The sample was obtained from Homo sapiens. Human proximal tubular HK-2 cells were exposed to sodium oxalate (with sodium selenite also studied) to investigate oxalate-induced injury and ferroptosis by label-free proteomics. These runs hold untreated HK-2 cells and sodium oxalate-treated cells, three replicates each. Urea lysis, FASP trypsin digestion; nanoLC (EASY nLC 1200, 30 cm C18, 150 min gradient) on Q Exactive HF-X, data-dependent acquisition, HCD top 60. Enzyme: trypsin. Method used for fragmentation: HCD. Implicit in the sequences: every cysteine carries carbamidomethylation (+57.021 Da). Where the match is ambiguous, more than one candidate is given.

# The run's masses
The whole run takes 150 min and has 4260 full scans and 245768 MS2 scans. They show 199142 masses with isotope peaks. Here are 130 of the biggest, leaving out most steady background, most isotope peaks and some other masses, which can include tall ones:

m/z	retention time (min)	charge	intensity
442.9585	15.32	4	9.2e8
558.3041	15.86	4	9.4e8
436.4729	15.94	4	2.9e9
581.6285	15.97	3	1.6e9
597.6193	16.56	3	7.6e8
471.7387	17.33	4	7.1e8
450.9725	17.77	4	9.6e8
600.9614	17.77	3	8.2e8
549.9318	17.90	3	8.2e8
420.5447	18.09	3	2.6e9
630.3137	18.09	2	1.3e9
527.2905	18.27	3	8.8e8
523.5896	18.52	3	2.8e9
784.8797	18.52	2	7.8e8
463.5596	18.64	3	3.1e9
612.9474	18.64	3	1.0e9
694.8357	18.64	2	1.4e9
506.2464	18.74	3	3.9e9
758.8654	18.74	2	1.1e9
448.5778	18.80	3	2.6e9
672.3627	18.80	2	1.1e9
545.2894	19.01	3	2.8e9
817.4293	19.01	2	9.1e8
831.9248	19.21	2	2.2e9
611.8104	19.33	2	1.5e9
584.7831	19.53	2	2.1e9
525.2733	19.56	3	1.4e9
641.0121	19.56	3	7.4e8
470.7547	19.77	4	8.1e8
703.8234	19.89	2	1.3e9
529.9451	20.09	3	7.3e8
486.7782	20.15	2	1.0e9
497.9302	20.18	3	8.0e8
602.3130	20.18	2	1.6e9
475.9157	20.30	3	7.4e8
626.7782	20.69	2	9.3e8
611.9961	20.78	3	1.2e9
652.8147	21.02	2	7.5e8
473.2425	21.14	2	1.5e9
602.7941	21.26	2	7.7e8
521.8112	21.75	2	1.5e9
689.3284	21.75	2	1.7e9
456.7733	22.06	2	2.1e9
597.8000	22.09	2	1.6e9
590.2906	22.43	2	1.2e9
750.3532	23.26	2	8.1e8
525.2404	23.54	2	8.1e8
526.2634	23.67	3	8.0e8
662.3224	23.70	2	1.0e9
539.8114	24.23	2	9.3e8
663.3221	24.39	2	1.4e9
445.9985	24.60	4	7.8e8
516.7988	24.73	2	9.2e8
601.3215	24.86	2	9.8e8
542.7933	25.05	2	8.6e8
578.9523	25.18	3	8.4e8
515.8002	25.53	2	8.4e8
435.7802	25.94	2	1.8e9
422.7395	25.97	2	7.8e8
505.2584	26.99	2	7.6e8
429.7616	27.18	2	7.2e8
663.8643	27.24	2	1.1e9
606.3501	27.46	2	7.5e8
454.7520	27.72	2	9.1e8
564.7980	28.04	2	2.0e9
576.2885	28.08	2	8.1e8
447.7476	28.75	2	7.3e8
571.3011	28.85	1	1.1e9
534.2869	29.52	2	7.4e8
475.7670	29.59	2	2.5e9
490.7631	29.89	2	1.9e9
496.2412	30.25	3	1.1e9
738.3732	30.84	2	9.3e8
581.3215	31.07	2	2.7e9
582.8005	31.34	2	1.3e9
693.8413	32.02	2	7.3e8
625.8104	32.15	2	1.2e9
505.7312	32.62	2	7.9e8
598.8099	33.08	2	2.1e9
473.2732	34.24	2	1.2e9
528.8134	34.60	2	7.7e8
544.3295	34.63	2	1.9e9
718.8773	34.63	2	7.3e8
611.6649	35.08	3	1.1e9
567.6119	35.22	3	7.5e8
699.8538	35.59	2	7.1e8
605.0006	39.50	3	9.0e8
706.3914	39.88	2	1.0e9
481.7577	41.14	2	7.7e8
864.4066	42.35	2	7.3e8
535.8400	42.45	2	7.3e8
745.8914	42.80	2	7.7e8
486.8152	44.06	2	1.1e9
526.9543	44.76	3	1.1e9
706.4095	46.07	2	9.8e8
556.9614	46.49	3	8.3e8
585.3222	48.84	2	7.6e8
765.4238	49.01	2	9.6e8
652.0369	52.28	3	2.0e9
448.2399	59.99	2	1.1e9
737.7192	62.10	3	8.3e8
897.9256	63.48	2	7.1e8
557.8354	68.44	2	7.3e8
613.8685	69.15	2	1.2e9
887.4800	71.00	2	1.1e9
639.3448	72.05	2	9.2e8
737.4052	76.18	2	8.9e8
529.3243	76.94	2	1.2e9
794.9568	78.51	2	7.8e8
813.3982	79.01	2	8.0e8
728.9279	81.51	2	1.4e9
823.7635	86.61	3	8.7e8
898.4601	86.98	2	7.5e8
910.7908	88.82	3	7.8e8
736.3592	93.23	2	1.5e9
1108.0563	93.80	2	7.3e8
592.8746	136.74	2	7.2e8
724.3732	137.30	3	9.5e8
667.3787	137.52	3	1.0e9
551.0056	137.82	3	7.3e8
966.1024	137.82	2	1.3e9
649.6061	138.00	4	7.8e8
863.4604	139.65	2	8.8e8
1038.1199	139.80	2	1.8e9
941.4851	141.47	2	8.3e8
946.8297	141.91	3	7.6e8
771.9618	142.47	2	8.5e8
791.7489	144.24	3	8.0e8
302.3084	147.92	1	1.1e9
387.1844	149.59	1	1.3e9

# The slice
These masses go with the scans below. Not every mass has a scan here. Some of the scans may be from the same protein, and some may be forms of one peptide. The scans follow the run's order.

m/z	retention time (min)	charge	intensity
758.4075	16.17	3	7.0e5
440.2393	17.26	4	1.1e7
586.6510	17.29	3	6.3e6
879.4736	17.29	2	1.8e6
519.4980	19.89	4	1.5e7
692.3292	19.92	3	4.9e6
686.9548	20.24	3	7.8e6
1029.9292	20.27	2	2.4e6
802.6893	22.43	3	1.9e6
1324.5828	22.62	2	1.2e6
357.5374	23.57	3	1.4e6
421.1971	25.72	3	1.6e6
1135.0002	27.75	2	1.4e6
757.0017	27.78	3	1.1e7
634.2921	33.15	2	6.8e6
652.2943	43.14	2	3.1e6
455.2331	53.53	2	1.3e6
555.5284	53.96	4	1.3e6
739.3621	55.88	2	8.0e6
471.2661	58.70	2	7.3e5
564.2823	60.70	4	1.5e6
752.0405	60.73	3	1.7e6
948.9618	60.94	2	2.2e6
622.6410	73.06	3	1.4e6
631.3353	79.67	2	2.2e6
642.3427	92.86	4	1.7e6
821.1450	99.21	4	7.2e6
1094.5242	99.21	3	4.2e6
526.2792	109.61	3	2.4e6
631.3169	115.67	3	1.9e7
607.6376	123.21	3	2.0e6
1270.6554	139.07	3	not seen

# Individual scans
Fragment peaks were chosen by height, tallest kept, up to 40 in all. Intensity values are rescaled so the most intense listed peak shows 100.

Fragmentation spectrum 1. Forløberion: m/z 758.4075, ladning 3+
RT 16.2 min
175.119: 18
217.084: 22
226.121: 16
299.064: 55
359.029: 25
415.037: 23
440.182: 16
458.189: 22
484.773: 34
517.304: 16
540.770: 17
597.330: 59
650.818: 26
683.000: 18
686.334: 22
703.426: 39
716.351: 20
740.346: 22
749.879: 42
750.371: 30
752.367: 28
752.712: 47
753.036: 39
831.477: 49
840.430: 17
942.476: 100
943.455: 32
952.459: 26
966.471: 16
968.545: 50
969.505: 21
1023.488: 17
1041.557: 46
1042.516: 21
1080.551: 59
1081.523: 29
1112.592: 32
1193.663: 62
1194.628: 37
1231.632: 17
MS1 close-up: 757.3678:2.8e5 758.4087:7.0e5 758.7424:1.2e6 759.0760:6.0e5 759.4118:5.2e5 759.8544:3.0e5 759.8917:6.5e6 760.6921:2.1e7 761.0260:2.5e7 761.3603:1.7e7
Assignment: KVDHNSASLQPQHQSVITQR (very likely, 90%)
Protein: Zinc finger protein 608 (ZNF608, Q9ULD9)
Identified fragments: 175.119 (y1); 484.773 (y8++); 517.304 (y4); 540.770 (b10++); 597.330 (y10++); 752.367 (b7); 752.712 (parent-NH3+++); 831.477 (y7); 840.430 (y15++); 968.545 (y8); 1080.551 (b10)

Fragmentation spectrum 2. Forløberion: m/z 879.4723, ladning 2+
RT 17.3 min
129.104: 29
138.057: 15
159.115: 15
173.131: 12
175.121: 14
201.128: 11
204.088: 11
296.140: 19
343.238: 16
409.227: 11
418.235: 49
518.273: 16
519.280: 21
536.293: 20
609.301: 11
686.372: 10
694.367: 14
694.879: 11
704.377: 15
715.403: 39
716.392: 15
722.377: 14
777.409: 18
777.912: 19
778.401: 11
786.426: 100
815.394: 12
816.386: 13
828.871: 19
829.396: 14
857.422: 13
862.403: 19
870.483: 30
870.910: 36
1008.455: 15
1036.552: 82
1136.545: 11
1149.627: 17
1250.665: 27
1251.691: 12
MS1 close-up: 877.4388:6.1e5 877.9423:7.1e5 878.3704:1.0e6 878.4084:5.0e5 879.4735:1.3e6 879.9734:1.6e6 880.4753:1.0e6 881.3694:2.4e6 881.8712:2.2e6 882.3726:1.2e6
Assignment: SVPSHTLPSHPVTPSSK (near certain, 99%)
Protein: Rho guanine nucleotide exchange factor 7 (ARHGEF7, Q14155)
Identified fragments: 129.104 (y1-H2O); 159.115 (a2); 418.235 (y4); 518.273 (internal-PSHPV); 519.280 (y5); 609.301 (b6); 694.367 (y13++); 704.377 (b7-H2O); 715.403 (y7); 722.377 (b7); 777.409 (y15-H2O++); 777.912 (y15-NH3++); 786.426 (y15++); 1036.552 (y10); 1149.627 (y11); 1250.665 (y12)

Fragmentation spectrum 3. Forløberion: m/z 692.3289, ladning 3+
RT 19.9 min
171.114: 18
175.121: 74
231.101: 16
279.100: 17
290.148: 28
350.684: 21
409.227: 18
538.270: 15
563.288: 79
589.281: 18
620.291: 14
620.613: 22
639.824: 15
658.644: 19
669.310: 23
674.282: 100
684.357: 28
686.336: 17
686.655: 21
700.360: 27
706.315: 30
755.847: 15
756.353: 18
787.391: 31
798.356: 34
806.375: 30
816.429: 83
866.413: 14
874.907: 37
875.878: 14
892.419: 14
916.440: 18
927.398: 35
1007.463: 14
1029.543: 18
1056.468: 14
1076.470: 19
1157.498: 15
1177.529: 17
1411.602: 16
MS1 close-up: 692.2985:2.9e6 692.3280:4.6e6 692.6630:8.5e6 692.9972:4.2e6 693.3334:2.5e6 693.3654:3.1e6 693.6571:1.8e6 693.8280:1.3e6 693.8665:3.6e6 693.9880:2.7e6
Assignment: TPQHTVSFTCESHGFSPR (near certain, 99%)
Protein: Tyrosine-protein phosphatase non-receptor type substrate 1 (SIRPA, P78324) (or a close relative)
Identified fragments: 171.114 (a2); 175.121 (y1); 350.684 (y6++); 658.644 (y17+++); 686.655 (parent-NH3+++); 700.360 (y6); 706.315 (y12++); 755.847 (y13++); 756.353 (y13++ M+1); 787.391 (y7); 806.375 (y14++); 874.907 (y15++); 916.440 (y8); 1076.470 (y9); 1177.529 (y10); 1411.602 (y12)

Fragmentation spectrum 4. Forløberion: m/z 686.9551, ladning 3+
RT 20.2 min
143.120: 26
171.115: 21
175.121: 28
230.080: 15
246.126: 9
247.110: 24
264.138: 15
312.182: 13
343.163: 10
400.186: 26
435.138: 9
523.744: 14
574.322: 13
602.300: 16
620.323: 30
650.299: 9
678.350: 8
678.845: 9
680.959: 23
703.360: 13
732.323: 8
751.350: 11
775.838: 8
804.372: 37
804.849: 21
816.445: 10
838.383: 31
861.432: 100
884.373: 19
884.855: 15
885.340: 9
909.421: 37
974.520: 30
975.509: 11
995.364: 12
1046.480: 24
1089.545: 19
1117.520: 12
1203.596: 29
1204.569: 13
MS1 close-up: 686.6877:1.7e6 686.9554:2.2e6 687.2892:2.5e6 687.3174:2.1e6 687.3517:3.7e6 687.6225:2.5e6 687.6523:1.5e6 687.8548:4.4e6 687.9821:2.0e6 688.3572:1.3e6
Assignment: QYCGSCWAHASTSAMADR (near certain, 99%)
Protein: Cathepsin Z (CTSZ, Q9UBR2)
Identified fragments: 175.121 (y1); 264.138 (a2); 435.138 (b3-NH3); 523.744 (y10++); 650.299 (y6); 732.323 (y13++); 751.350 (y7); 775.838 (y14++); 838.383 (y8); 884.373 (y16++); 909.421 (y9); 995.364 (b8-H2O); 1046.480 (y10); 1117.520 (y11)

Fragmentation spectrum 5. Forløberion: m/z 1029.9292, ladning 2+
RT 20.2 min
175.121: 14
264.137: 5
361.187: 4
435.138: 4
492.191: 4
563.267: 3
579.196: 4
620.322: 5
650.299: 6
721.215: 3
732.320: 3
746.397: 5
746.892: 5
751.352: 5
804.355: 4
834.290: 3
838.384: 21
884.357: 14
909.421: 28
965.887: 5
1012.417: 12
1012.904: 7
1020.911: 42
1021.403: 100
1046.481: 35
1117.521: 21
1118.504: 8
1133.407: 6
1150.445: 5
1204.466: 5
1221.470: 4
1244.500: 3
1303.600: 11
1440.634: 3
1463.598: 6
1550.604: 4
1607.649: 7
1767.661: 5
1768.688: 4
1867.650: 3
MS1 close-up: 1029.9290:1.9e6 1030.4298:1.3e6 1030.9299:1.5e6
Same neutral mass as scan 4, at another charge and at about the same time. The peaks in common include that scan's y6, y7, y8, y9, y10, y11, y13++ and y16++.
Assignment: QYCGSCWAHASTSAMADR (near certain, 99%)
Protein: Cathepsin Z (CTSZ, Q9UBR2)
Identified fragments: 175.121 (y1); 264.137 (a2); 361.187 (y3); 435.138 (b3-NH3); 563.267 (y5); 579.196 (b5-NH3); 650.299 (y6); 732.320 (y13++); 751.352 (y7); 804.355 (y15++); 838.384 (y8); 884.357 (y16++); 909.421 (y9); 1020.911 (parent-H2O++); 1046.481 (y10); 1117.521 (y11); 1133.407 (b9-NH3); 1221.470 (b10); 1303.600 (y12); 1550.604 (b14-NH3)

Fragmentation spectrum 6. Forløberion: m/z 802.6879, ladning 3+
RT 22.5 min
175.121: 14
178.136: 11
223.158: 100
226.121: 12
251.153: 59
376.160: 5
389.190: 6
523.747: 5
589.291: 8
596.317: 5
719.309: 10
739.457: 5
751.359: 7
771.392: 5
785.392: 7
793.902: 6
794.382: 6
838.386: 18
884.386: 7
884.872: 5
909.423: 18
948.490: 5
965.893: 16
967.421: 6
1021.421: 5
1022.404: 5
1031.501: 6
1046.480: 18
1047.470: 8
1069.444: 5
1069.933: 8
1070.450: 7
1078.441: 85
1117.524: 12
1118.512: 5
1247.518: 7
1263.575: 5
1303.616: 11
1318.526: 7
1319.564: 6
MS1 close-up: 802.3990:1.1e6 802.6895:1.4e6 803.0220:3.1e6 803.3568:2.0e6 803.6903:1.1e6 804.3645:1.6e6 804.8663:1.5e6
Compared with scan 5, the neutral mass is about 347.20 Da heavier. Shared peaks include scan 5's y1, y7, y8, y9, y10, y11 and y12.
Assignment: HIPQYCGSCWAHASTSAMADR (very likely, 90%)
Protein: Cathepsin Z (CTSZ, Q9UBR2)
Identified fragments: 175.121 (y1); 223.158 (a2); 226.121 (internal-PQ); 251.153 (b2); 389.190 (internal-PQY); 523.747 (y10++); 719.309 (y19+++); 751.359 (y7); 838.386 (y8); 909.423 (y9); 965.893 (y17++); 1021.421 (y18-NH3++); 1046.480 (y10); 1069.444 (y19-H2O++); 1069.933 (y19-NH3++); 1078.441 (y19++); 1117.524 (y11); 1303.616 (y12)

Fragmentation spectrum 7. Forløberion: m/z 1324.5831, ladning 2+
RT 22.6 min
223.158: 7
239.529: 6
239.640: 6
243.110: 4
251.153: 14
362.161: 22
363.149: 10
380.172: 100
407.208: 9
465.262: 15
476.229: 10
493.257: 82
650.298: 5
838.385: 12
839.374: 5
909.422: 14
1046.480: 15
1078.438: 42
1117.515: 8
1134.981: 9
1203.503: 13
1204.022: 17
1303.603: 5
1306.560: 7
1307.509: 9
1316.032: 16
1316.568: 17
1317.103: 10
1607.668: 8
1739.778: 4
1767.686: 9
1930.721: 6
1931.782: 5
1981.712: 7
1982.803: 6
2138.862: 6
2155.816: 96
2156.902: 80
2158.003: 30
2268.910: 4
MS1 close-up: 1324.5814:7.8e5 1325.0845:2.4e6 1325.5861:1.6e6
Relative to scan 6, the neutral mass is about 242.11 Da heavier. Shared peaks include that scan's y8, y9, y10, y11, y12 and y19++. Shifted by that mass: scan 6's b2 to 493.257 (b4 here).
Assignment: NQHIPQYCGSCWAHASTSAMADR (near certain, 99%)
Protein: Cathepsin Z (CTSZ, Q9UBR2)
Identified fragments: 223.158 (internal-HI-CO); 243.110 (b2); 251.153 (internal-HI); 362.161 (b3-H2O); 363.149 (b3-NH3); 380.172 (b3); 465.262 (a4); 476.229 (b4-NH3); 493.257 (b4); 650.298 (y6); 838.385 (y8); 909.422 (y9); 1046.480 (y10); 1078.438 (y19++); 1117.515 (y11); 1134.981 (y20++); 1203.503 (y21++); 1303.603 (y12); 1316.032 (parent-NH3++); 1607.668 (y15); 1767.686 (y16); 2138.862 (b19-H2O); 2156.902 (b19)

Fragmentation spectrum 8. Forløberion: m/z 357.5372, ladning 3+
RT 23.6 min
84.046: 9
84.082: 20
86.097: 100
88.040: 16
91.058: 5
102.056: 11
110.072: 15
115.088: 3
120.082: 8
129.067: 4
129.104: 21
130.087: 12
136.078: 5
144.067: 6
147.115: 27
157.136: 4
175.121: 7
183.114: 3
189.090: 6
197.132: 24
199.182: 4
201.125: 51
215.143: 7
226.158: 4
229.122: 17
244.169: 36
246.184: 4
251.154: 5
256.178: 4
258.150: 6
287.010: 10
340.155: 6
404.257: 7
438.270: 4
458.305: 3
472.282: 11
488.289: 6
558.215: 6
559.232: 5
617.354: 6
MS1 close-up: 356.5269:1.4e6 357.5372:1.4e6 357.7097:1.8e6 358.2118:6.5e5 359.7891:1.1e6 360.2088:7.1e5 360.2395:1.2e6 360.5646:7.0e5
Assignment: DTSHLLSAVK (toss-up, 40%)
Protein: Nesprin-2 (SYNE2, Q8WXH0), if the peptide is right
Identified fragments: 84.082 (Imm-K-NH3); 86.097 (Imm-L/I); 88.040 (a1); 110.072 (Imm-H); 129.104 (y1-H2O); 130.087 (y1-NH3); 147.115 (y1); 189.090 (a2); 246.184 (y2); 404.257 (y4)

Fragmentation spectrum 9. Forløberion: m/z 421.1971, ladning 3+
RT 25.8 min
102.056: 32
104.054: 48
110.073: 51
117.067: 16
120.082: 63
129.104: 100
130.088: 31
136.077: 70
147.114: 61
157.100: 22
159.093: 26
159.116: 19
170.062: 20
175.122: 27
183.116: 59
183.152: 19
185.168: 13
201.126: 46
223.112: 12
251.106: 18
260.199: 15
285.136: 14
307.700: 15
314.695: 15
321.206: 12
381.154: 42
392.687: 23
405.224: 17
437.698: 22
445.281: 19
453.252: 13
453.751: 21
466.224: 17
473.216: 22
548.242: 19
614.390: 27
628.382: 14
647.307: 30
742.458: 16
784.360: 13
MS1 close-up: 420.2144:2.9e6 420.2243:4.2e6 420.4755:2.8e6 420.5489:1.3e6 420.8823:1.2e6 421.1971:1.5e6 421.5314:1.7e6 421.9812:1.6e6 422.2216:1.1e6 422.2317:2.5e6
Assignment: SGWFHVEEDR (very likely, 85%)
Protein: 17S U2 SnRNP complex component HTATSF1 (HTATSF1, O43719)
Identified fragments: 102.056 (Imm-E); 110.073 (Imm-H); 117.067 (a2); 120.082 (Imm-F); 159.093 (Imm-W); 175.122 (y1); 392.687 (y6++); 466.224 (y7++); 548.242 (y4); 647.307 (y5); 784.360 (y6)

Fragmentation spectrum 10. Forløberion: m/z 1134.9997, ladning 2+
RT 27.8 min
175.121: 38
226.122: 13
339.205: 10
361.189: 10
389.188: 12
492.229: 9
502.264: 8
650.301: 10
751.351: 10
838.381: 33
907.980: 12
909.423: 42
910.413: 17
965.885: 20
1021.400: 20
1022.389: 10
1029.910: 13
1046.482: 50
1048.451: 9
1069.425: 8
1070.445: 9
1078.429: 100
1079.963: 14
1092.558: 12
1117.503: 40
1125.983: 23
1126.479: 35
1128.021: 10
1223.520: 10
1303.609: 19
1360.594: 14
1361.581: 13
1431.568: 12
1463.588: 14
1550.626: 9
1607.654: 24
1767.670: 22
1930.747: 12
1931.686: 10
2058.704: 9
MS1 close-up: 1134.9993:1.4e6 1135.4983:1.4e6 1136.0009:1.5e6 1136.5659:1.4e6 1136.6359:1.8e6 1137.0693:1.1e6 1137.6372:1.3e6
Compared with scan 6, this peptide measures about 137.06 Da lighter. Recurring here: that scan's y7, y8, y9, y10, y11, y12, y17++ and y19++.
Assignment: IPQYCGSCWAHASTSAMADR (near certain, 99%)
Protein: Cathepsin Z (CTSZ, Q9UBR2)
Identified fragments: 175.121 (y1); 339.205 (b3); 361.189 (y3); 492.229 (y4); 502.264 (b4); 650.301 (y6); 751.351 (y7); 838.381 (y8); 909.423 (y9); 965.885 (y17++); 1021.400 (y18-NH3++); 1029.910 (y18++); 1046.482 (y10); 1069.425 (y19-H2O++); 1078.429 (y19++); 1117.503 (y11); 1125.983 (parent-H2O++); 1126.479 (parent-NH3++); 1223.520 (b10); 1303.609 (y12); 1431.568 (b12); 1463.588 (y13); 1550.626 (y14); 1607.654 (y15); 1767.670 (y16); 1930.747 (y17)

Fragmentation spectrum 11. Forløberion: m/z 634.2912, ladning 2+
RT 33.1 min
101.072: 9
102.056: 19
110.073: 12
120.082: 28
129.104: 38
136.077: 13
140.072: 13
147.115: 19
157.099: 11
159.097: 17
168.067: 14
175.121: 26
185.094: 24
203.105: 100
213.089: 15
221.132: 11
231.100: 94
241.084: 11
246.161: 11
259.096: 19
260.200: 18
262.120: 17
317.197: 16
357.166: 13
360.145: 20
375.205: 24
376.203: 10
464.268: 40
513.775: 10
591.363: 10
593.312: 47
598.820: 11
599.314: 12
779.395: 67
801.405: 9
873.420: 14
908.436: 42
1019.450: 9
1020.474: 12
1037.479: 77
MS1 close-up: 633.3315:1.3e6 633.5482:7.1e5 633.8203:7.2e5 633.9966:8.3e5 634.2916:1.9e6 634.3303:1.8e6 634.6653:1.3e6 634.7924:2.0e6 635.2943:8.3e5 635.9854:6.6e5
Assignment: TEEEWEFAAR (near certain, 99%)
Protein: Inactive C-alpha-formylglycine-generating enzyme 2 (SUMF2, Q8NBJ7)
Identified fragments: 102.056 (Imm-E); 120.082 (Imm-F); 159.097 (Imm-W); 175.121 (y1); 203.105 (a2); 213.089 (b2-H2O); 231.100 (b2); 241.084 (internal-EE-H2O); 246.161 (y2); 259.096 (internal-EE); 317.197 (y3); 360.145 (b3); 464.268 (y4); 593.312 (y5); 779.395 (y6); 908.436 (y7); 1037.479 (y8)

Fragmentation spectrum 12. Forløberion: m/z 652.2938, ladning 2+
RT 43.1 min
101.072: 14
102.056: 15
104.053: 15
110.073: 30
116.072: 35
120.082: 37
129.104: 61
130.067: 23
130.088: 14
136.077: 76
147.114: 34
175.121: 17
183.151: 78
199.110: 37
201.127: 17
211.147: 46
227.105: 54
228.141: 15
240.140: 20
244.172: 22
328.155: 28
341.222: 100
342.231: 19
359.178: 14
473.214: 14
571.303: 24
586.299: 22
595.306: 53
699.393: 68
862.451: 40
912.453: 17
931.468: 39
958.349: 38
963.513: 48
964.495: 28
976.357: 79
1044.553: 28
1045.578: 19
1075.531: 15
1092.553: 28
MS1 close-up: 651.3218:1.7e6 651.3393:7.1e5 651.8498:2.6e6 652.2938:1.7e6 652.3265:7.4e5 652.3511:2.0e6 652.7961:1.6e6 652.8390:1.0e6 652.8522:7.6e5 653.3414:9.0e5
Assignment: EEHCTFGDPIV (toss-up, 60%)
Protein: Cathepsin Z (CTSZ, Q9UBR2), if the peptide is right
Identified fragments: 102.056 (a1); 110.073 (Imm-H); 120.082 (Imm-F); 958.349 (b8-H2O); 976.357 (b8)

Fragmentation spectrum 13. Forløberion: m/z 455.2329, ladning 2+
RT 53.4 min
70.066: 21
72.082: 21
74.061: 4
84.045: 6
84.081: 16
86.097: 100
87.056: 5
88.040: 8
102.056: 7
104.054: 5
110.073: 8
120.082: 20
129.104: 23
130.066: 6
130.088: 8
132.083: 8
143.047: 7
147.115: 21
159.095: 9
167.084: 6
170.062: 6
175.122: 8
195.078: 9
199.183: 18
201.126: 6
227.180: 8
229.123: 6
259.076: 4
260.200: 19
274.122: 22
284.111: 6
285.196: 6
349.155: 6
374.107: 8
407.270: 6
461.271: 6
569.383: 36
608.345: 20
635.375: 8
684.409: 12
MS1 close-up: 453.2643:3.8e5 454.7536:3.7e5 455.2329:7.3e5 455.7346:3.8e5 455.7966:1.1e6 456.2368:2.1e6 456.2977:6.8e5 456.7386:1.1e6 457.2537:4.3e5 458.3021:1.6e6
Assignment: DWFSNIK (very likely, 95%)
Protein: Nesprin-2 (SYNE2, Q8WXH0)
Identified fragments: 84.081 (Imm-K-NH3); 86.097 (Imm-L/I); 87.056 (Imm-N); 88.040 (a1); 120.082 (Imm-F); 129.104 (y1-H2O); 130.088 (y1-NH3); 147.115 (y1); 260.200 (y2); 274.122 (a2); 461.271 (y4); 608.345 (y5)

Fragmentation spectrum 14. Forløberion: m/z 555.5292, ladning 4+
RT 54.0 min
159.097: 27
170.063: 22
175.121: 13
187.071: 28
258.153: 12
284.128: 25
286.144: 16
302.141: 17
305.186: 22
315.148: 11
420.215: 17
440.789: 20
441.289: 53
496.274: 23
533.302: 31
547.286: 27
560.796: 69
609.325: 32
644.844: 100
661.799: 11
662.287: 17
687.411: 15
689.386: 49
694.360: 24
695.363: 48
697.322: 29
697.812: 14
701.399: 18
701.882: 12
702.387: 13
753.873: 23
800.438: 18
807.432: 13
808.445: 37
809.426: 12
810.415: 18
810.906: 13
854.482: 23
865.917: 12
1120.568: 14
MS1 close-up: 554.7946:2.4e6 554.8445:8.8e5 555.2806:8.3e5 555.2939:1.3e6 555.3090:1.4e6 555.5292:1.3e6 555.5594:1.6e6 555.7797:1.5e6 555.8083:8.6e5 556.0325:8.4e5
Assignment: GEVWQLLAGCHNNDHLVEK (very likely, 90%)
Protein: Rab GTPase-activating protein 1 (RABGAP1, Q9Y3P9)
Identified fragments: 187.071 (b2); 286.144 (b3); 661.799 (y11++); 695.363 (b6-H2O); 697.322 (y12++); 753.873 (y13++); 808.445 (b7-H2O); 809.426 (b7-NH3); 810.415 (y14++); 865.917 (y15-NH3++)
Apparently also in the isolation window: RLEAELAAHEPAIQGVLDTGK (4+, m/z 555.31): 305.186 (y3); 420.215 (y4); 533.302 (y5); 689.386 (y7); 854.482 (b8)

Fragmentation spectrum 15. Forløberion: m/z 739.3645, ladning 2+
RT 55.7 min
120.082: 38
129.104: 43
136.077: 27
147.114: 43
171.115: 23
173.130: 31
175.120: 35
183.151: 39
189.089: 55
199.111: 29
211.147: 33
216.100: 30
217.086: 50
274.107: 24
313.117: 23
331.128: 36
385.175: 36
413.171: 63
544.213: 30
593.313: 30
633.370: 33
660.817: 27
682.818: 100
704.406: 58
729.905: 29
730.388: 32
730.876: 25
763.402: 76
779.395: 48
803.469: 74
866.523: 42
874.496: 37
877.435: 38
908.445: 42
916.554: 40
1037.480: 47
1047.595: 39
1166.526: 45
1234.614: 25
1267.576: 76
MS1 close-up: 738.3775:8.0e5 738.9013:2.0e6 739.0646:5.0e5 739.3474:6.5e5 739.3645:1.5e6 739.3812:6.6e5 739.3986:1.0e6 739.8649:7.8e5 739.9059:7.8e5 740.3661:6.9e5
Compared with scan 11, the neutral mass is about 210.15 Da heavier. The peaks in common include that scan's y1, y5, y6, y7 and y8.
Assignment: LPTEEEWEFAAR (near certain, 99%)
Protein: Inactive C-alpha-formylglycine-generating enzyme 2 (SUMF2, Q8NBJ7)
Identified fragments: 120.082 (Imm-F); 175.120 (y1); 183.151 (a2); 211.147 (b2); 593.313 (y5); 682.818 (y11++); 779.395 (y6); 908.445 (y7); 1037.480 (y8); 1166.526 (y9); 1267.576 (y10)
Apparently also in the isolation window: QSDVMIVAGTLTNK (2+, m/z 738.90): 147.114 (y1); 216.100 (b2); 331.128 (b3); 704.406 (y7); 803.469 (y8); 916.554 (y9); 1047.595 (y10)

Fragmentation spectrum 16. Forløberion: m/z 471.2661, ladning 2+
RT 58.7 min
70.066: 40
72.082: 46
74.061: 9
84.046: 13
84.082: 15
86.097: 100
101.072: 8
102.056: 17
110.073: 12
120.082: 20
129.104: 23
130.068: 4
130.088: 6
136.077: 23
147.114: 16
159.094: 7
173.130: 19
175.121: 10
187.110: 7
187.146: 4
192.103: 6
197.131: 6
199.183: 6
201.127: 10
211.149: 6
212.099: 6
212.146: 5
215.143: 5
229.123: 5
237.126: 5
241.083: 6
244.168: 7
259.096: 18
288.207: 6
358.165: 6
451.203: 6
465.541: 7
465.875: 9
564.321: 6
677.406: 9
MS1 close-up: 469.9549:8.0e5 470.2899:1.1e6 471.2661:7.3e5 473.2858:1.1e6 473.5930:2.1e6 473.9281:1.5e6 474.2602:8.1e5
Assignment: YTIEFLR (long shot, 25%); alternatively YVLDYLR (long shot, 25%)
Different peptides fit this precursor.
Protein: RNA 3'-terminal phosphate cyclase-like protein (RCL1, Q9Y2P8), if the peptide is right
Identified fragments (first sequence): 74.061 (Imm-T); 84.046 (Imm-E-H2O); 86.097 (Imm-L/I); 102.056 (Imm-E); 120.082 (Imm-F); 136.077 (Imm-Y); 175.121 (y1); 237.126 (a2); 288.207 (y2); 564.321 (y4); 677.406 (y5)

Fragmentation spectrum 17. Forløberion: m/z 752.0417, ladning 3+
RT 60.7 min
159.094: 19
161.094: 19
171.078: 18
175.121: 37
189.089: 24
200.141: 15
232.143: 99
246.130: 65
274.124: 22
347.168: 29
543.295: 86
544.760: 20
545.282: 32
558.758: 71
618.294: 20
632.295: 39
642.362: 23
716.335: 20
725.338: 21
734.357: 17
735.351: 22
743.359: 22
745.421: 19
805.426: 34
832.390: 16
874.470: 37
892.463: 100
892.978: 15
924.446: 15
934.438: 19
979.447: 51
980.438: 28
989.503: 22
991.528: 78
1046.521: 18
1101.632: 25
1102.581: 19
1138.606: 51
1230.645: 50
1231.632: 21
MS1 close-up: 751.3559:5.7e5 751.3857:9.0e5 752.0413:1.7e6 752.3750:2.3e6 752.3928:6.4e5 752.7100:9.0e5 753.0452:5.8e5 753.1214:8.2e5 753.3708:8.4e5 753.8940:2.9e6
Assignment: TSAKEEDAFHFVSYVPVN(+0.98)GR (near certain, 99%)
Protein: Ubiquitin carboxyl-terminal hydrolase isozyme L5 (UCHL5, Q9Y5K5)
Identified fragments: 161.094 (a2); 171.078 (b2-H2O); 175.121 (y1); 189.089 (b2); 200.141 (internal-AK); 232.143 (y2); 347.168 (y3); 543.295 (y5); 558.758 (b10++); 632.295 (b11++); 642.362 (y6); 716.335 (b13-H2O++); 725.338 (b13++); 805.426 (y7); 832.390 (b8); 892.463 (y8); 979.447 (b9); 991.528 (y9); 1138.606 (y10)

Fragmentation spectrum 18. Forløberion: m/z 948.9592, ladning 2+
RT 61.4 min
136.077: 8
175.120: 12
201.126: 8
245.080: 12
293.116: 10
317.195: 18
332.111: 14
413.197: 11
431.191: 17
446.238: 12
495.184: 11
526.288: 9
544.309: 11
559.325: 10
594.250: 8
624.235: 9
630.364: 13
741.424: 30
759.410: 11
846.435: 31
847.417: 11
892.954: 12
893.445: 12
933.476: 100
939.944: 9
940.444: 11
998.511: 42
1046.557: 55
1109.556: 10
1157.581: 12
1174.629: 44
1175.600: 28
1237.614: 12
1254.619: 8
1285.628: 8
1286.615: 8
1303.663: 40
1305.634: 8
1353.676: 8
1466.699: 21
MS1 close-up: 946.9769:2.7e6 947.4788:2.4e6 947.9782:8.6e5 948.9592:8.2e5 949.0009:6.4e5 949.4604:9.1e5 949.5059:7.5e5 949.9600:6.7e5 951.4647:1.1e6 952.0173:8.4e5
Assignment: VSDEYEQLSSEALEAAR (near certain, 99%)
Protein: Large ribosomal subunit protein uL16 (RPL10, P27635) (or a close relative)
Identified fragments: 136.077 (Imm-Y); 175.120 (y1); 201.126 (internal-LS); 245.080 (internal-DE); 293.116 (internal-EY); 317.195 (y3); 332.111 (internal-SDE); 446.238 (y4); 559.325 (y5); 594.250 (b5); 630.364 (y6); 759.410 (y7); 846.435 (y8); 933.476 (y9); 939.944 (parent-H2O++); 940.444 (parent-NH3++); 1046.557 (y10); 1157.581 (y11-NH3); 1174.629 (y11); 1285.628 (y12-H2O); 1286.615 (y12-NH3); 1303.663 (y12); 1466.699 (y13)

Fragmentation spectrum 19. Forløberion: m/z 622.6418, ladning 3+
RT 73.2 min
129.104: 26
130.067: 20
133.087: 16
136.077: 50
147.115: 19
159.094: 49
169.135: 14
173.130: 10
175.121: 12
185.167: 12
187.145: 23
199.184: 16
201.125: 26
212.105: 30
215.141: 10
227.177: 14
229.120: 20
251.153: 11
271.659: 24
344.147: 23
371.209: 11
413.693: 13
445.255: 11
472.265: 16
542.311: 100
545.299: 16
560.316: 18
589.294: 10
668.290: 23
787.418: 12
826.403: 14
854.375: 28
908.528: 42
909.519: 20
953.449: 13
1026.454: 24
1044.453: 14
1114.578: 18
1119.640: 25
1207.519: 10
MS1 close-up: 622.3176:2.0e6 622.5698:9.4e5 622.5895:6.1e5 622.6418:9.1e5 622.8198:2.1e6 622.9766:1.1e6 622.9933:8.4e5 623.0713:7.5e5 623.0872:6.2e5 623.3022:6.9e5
Assignment: EEDAFHFVSYVPVNGR (toss-up, 60%)
Protein: Ubiquitin carboxyl-terminal hydrolase isozyme L5 (UCHL5, Q9Y5K5), if the peptide is right
Identified fragments: 136.077 (Imm-Y); 175.121 (y1); 271.659 (y5++); 445.255 (y4); 542.311 (y5); 787.418 (y7-NH3); 1044.453 (b9-H2O); 1207.519 (b10-H2O)

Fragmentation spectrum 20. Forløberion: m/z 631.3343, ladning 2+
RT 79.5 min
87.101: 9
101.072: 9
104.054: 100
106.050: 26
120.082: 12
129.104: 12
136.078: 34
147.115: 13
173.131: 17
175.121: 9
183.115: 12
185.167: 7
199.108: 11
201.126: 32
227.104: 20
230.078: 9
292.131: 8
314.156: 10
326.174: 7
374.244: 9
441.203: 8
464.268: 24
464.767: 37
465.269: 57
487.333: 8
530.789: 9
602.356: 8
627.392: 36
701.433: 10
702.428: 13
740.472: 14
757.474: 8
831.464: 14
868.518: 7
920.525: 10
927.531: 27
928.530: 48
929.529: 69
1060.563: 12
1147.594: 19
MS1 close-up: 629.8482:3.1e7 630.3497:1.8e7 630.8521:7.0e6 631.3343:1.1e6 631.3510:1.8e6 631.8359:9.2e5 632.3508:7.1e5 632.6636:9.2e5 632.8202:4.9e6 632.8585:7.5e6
Assignment: DDYQLPEILR (likely, 80%)
Protein: ATP-dependent DNA/RNA helicase DHX36 (DHX36, Q9H2U1), if the peptide is right
Identified fragments: 101.072 (Imm-Q); 136.078 (Imm-Y); 175.121 (y1); 627.392 (y5); 740.472 (y6); 868.518 (y7)

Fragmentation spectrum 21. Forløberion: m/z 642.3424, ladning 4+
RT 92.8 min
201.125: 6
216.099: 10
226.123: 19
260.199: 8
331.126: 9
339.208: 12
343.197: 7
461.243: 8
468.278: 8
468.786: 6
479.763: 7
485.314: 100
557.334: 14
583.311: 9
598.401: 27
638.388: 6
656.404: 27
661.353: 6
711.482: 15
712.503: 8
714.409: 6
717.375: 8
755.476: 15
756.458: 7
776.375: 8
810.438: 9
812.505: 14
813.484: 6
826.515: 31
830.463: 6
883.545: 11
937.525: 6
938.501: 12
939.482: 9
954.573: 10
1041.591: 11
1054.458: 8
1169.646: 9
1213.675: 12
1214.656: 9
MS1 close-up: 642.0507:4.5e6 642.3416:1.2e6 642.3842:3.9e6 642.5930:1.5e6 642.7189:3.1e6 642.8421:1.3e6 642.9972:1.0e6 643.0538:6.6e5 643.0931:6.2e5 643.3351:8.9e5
Assignment: HLHESLLQQLQDSVQNLDGHVR (toss-up, 60%)
Protein: Nesprin-2 (SYNE2, Q8WXH0), if the peptide is right
Identified fragments: 226.123 (y4-NH3++); 479.763 (b8++); 717.375 (b6); 810.438 (y21+++); 830.463 (b7)

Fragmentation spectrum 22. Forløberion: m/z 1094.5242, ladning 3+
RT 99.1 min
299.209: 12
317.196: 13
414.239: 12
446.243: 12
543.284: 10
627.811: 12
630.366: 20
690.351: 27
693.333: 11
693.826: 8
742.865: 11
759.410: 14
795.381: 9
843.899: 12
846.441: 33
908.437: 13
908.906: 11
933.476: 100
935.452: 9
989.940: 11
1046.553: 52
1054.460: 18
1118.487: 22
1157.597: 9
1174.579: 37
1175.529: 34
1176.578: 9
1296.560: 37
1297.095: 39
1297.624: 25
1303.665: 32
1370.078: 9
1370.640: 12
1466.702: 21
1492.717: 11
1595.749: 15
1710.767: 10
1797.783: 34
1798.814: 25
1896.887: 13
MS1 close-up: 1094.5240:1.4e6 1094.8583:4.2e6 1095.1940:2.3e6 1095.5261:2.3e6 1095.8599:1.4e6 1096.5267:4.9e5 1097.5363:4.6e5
Relative to scan 18, the neutral mass is about 1384.65 Da heavier. Recurring here: scan 18's y4, y6, y7, y8, y9, y10, y12 and y13.
Assignment: AKVDEFPLCGHMVSDEYEQLSSEALEAAR (near certain, 99%)
Protein: Large ribosomal subunit protein uL16 (RPL10, P27635)
Identified fragments: 299.209 (b3); 317.196 (y3); 414.239 (b4); 446.243 (y4); 543.284 (b5); 627.811 (b11++); 630.366 (y6); 690.351 (b6); 693.333 (b12++); 742.865 (b13++); 759.410 (y7); 843.899 (b15++); 846.441 (y8); 933.476 (y9); 989.940 (b17++); 1046.553 (y10); 1054.460 (b18++); 1118.487 (b19++); 1157.597 (y11-NH3); 1303.665 (y12); 1466.702 (y13); 1595.749 (y14); 1710.767 (y15); 1797.783 (y16); 1798.814 (b16-NH3); 1896.887 (y17)

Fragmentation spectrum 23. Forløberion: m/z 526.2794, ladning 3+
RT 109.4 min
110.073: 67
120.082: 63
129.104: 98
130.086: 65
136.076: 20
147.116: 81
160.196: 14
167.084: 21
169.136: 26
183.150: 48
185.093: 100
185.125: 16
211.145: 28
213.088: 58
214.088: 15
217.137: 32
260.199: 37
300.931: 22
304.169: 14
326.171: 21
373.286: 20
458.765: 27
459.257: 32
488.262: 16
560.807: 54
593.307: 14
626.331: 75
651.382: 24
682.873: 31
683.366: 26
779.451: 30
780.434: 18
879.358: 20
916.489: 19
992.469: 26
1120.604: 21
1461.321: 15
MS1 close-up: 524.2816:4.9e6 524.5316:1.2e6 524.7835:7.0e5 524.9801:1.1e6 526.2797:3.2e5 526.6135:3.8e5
Assignment: DPIMGFHQMFLLK (near certain, 99%)
Protein: Nuclear transport factor 2 (NUTF2, P61970)
Identified fragments: 110.073 (Imm-H); 120.082 (Imm-F); 129.104 (y1-H2O); 130.086 (y1-NH3); 147.116 (y1); 183.150 (internal-PI-CO); 185.093 (a2); 211.145 (internal-PI); 213.088 (b2); 260.199 (y2); 326.171 (b3); 373.286 (y3); 458.765 (y7++); 560.807 (y9++); 626.331 (y10++); 651.382 (y5); 682.873 (y11++); 779.451 (y6); 1120.604 (y9)

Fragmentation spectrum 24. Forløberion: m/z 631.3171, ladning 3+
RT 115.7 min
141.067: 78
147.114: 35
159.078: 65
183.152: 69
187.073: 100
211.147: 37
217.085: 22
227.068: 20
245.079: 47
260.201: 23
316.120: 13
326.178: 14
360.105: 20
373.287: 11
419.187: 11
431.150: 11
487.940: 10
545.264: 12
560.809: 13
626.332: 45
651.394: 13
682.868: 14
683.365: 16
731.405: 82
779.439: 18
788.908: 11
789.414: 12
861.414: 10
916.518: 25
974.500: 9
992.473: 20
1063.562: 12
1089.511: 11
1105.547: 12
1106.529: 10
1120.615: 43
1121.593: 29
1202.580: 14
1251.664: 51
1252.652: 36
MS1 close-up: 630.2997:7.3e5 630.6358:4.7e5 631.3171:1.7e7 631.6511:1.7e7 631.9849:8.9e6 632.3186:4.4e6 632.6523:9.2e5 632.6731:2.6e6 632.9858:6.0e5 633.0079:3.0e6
Against scan 23, the neutral mass is about 315.11 Da heavier. The peaks in common include that scan's y2, y3, y5, y6, y9, y9++, y10++ and y11++.
Assignment: ADEDPIMGFHQMFLLK (near certain, 99%)
Protein: Nuclear transport factor 2 (NUTF2, P61970)
Identified fragments: 147.114 (y1); 159.078 (a2); 183.152 (internal-PI-CO); 187.073 (b2); 211.147 (internal-PI); 217.085 (internal-DE-CO); 227.068 (internal-DE-H2O); 245.079 (internal-DE); 260.201 (y2); 316.120 (b3); 360.105 (internal-DED); 373.287 (y3); 431.150 (b4); 560.809 (y9++); 626.332 (y10++); 651.394 (y5); 682.868 (y11++); 683.365 (y11++ M+1); 731.405 (y12++); 779.439 (y6); 788.908 (y13++); 789.414 (y13++ M+1); 916.518 (y7); 1063.562 (y8); 1120.615 (y9); 1251.664 (y10)

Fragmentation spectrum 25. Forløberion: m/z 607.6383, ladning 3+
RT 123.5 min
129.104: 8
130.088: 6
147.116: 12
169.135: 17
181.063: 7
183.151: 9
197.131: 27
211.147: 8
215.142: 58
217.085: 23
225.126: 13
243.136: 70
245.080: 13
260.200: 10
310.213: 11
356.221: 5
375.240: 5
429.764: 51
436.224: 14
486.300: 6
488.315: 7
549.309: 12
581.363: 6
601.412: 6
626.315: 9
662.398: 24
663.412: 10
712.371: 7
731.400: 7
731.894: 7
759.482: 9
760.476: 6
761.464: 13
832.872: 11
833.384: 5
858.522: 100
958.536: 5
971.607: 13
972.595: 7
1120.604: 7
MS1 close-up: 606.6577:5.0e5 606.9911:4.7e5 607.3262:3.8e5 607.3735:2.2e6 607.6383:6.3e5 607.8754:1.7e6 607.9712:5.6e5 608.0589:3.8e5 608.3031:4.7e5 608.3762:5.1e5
Against scan 24, this peptide measures about 71.04 Da lighter. Shared peaks include that scan's y1, y2, y9 and y12++. Shifted by that mass: scan 24's b3 to 245.080 (b2 here).
Assignment: DEDPIMGFHQMFLLK (very likely, 90%)
Protein: Nuclear transport factor 2 (NUTF2, P61970)
Identified fragments: 129.104 (y1-H2O); 130.088 (y1-NH3); 147.116 (y1); 217.085 (a2); 245.080 (b2); 260.200 (y2); 731.400 (y12++); 1120.604 (y9)

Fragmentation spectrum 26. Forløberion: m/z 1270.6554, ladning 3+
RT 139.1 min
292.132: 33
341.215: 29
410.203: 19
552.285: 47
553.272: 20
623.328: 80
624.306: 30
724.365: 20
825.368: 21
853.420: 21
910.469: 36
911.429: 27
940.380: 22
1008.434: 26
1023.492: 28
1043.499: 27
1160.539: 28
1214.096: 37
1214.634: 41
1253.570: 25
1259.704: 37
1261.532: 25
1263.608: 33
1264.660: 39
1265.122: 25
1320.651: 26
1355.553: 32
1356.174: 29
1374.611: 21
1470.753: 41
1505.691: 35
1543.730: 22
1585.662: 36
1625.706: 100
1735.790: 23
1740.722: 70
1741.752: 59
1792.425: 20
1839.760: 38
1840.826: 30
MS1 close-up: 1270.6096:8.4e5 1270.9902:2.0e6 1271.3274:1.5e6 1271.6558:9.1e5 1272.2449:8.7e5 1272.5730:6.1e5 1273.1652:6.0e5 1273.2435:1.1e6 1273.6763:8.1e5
Assignment: QVINNACATQAIVSVLLNCTHQDVHLGETLSEFK (toss-up, 60%)
Protein: Ubiquitin carboxyl-terminal hydrolase isozyme L5 (UCHL5, Q9Y5K5), if the peptide is right
Identified fragments: 341.215 (b3); 552.285 (b5-NH3); 623.328 (y5); 853.420 (y7); 910.469 (y8); 1214.096 (y21++); 1263.608 (y22++); 1470.753 (b14); 1543.730 (b28++)

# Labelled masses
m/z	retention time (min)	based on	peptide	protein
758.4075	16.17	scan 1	KVDHNSASLQPQHQSVITQR	ZNF608
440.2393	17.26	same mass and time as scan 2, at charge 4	SVPSHTLPSHPVTPSSK	ARHGEF7
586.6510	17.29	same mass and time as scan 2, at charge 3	SVPSHTLPSHPVTPSSK	ARHGEF7
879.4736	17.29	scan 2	SVPSHTLPSHPVTPSSK	ARHGEF7
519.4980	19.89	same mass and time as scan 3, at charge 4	TPQHTVSFTCESHGFSPR	SIRPA (or a close relative)
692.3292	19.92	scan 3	TPQHTVSFTCESHGFSPR	SIRPA (or a close relative)
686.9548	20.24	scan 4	QYCGSCWAHASTSAMADR	CTSZ
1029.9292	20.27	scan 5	QYCGSCWAHASTSAMADR	CTSZ
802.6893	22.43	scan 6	HIPQYCGSCWAHASTSAMADR	CTSZ
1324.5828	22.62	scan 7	NQHIPQYCGSCWAHASTSAMADR	CTSZ
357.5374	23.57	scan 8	DTSHLLSAVK (only a guess)	SYNE2, if the peptide is right
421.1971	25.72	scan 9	SGWFHVEEDR	HTATSF1
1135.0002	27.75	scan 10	IPQYCGSCWAHASTSAMADR	CTSZ
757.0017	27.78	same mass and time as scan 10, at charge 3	IPQYCGSCWAHASTSAMADR	CTSZ
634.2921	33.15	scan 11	TEEEWEFAAR	SUMF2
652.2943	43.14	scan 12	EEHCTFGDPIV (uncertain)	CTSZ, if the peptide is right
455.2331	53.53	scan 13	DWFSNIK	SYNE2
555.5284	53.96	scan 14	GEVWQLLAGCHNNDHLVEK	RABGAP1
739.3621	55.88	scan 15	LPTEEEWEFAAR	SUMF2
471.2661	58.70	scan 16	YTIEFLR (only a guess)	RCL1, if the peptide is right
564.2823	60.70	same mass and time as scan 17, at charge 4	TSAKEEDAFHFVSYVPVN(+0.98)GR	UCHL5
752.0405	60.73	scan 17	TSAKEEDAFHFVSYVPVN(+0.98)GR	UCHL5
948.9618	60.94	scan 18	VSDEYEQLSSEALEAAR	RPL10 (or a close relative)
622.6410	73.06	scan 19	EEDAFHFVSYVPVNGR (uncertain)	UCHL5, if the peptide is right
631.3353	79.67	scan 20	DDYQLPEILR (uncertain)	DHX36, if the peptide is right
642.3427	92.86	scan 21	HLHESLLQQLQDSVQNLDGHVR (uncertain)	SYNE2, if the peptide is right
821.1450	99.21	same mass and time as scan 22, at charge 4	AKVDEFPLCGHMVSDEYEQLSSEALEAAR	RPL10
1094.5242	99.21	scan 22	AKVDEFPLCGHMVSDEYEQLSSEALEAAR	RPL10
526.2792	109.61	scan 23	DPIMGFHQMFLLK	NUTF2
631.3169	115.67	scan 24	ADEDPIMGFHQMFLLK	NUTF2
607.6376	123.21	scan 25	DEDPIMGFHQMFLLK	NUTF2
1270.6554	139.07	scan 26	QVINNACATQAIVSVLLNCTHQDVHLGETLSEFK (uncertain)	UCHL5, if the peptide is right

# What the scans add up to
- Scans 4, 5, 6, 7 and 10: 4 peptides of Cathepsin Z (CTSZ, Q9UBR2). These scans cover residues 82-104 of its 303 residues. Scan 12 may belong here too.
- Scans 11 and 15: 2 peptides of Inactive C-alpha-formylglycine-generating enzyme 2 (SUMF2, Q8NBJ7). These scans cover residues 163-174 of its 301 residues.
- Scans 18 and 22: 2 peptides of Large ribosomal subunit protein uL16 (RPL10, P27635). These scans cover residues 41-69 of its 214 residues. 1 of the peptides could also come from a close relative.
- Scans 23, 24 and 25: 3 peptides of Nuclear transport factor 2 (NUTF2, P61970). These scans cover residues 91-106 of its 127 residues.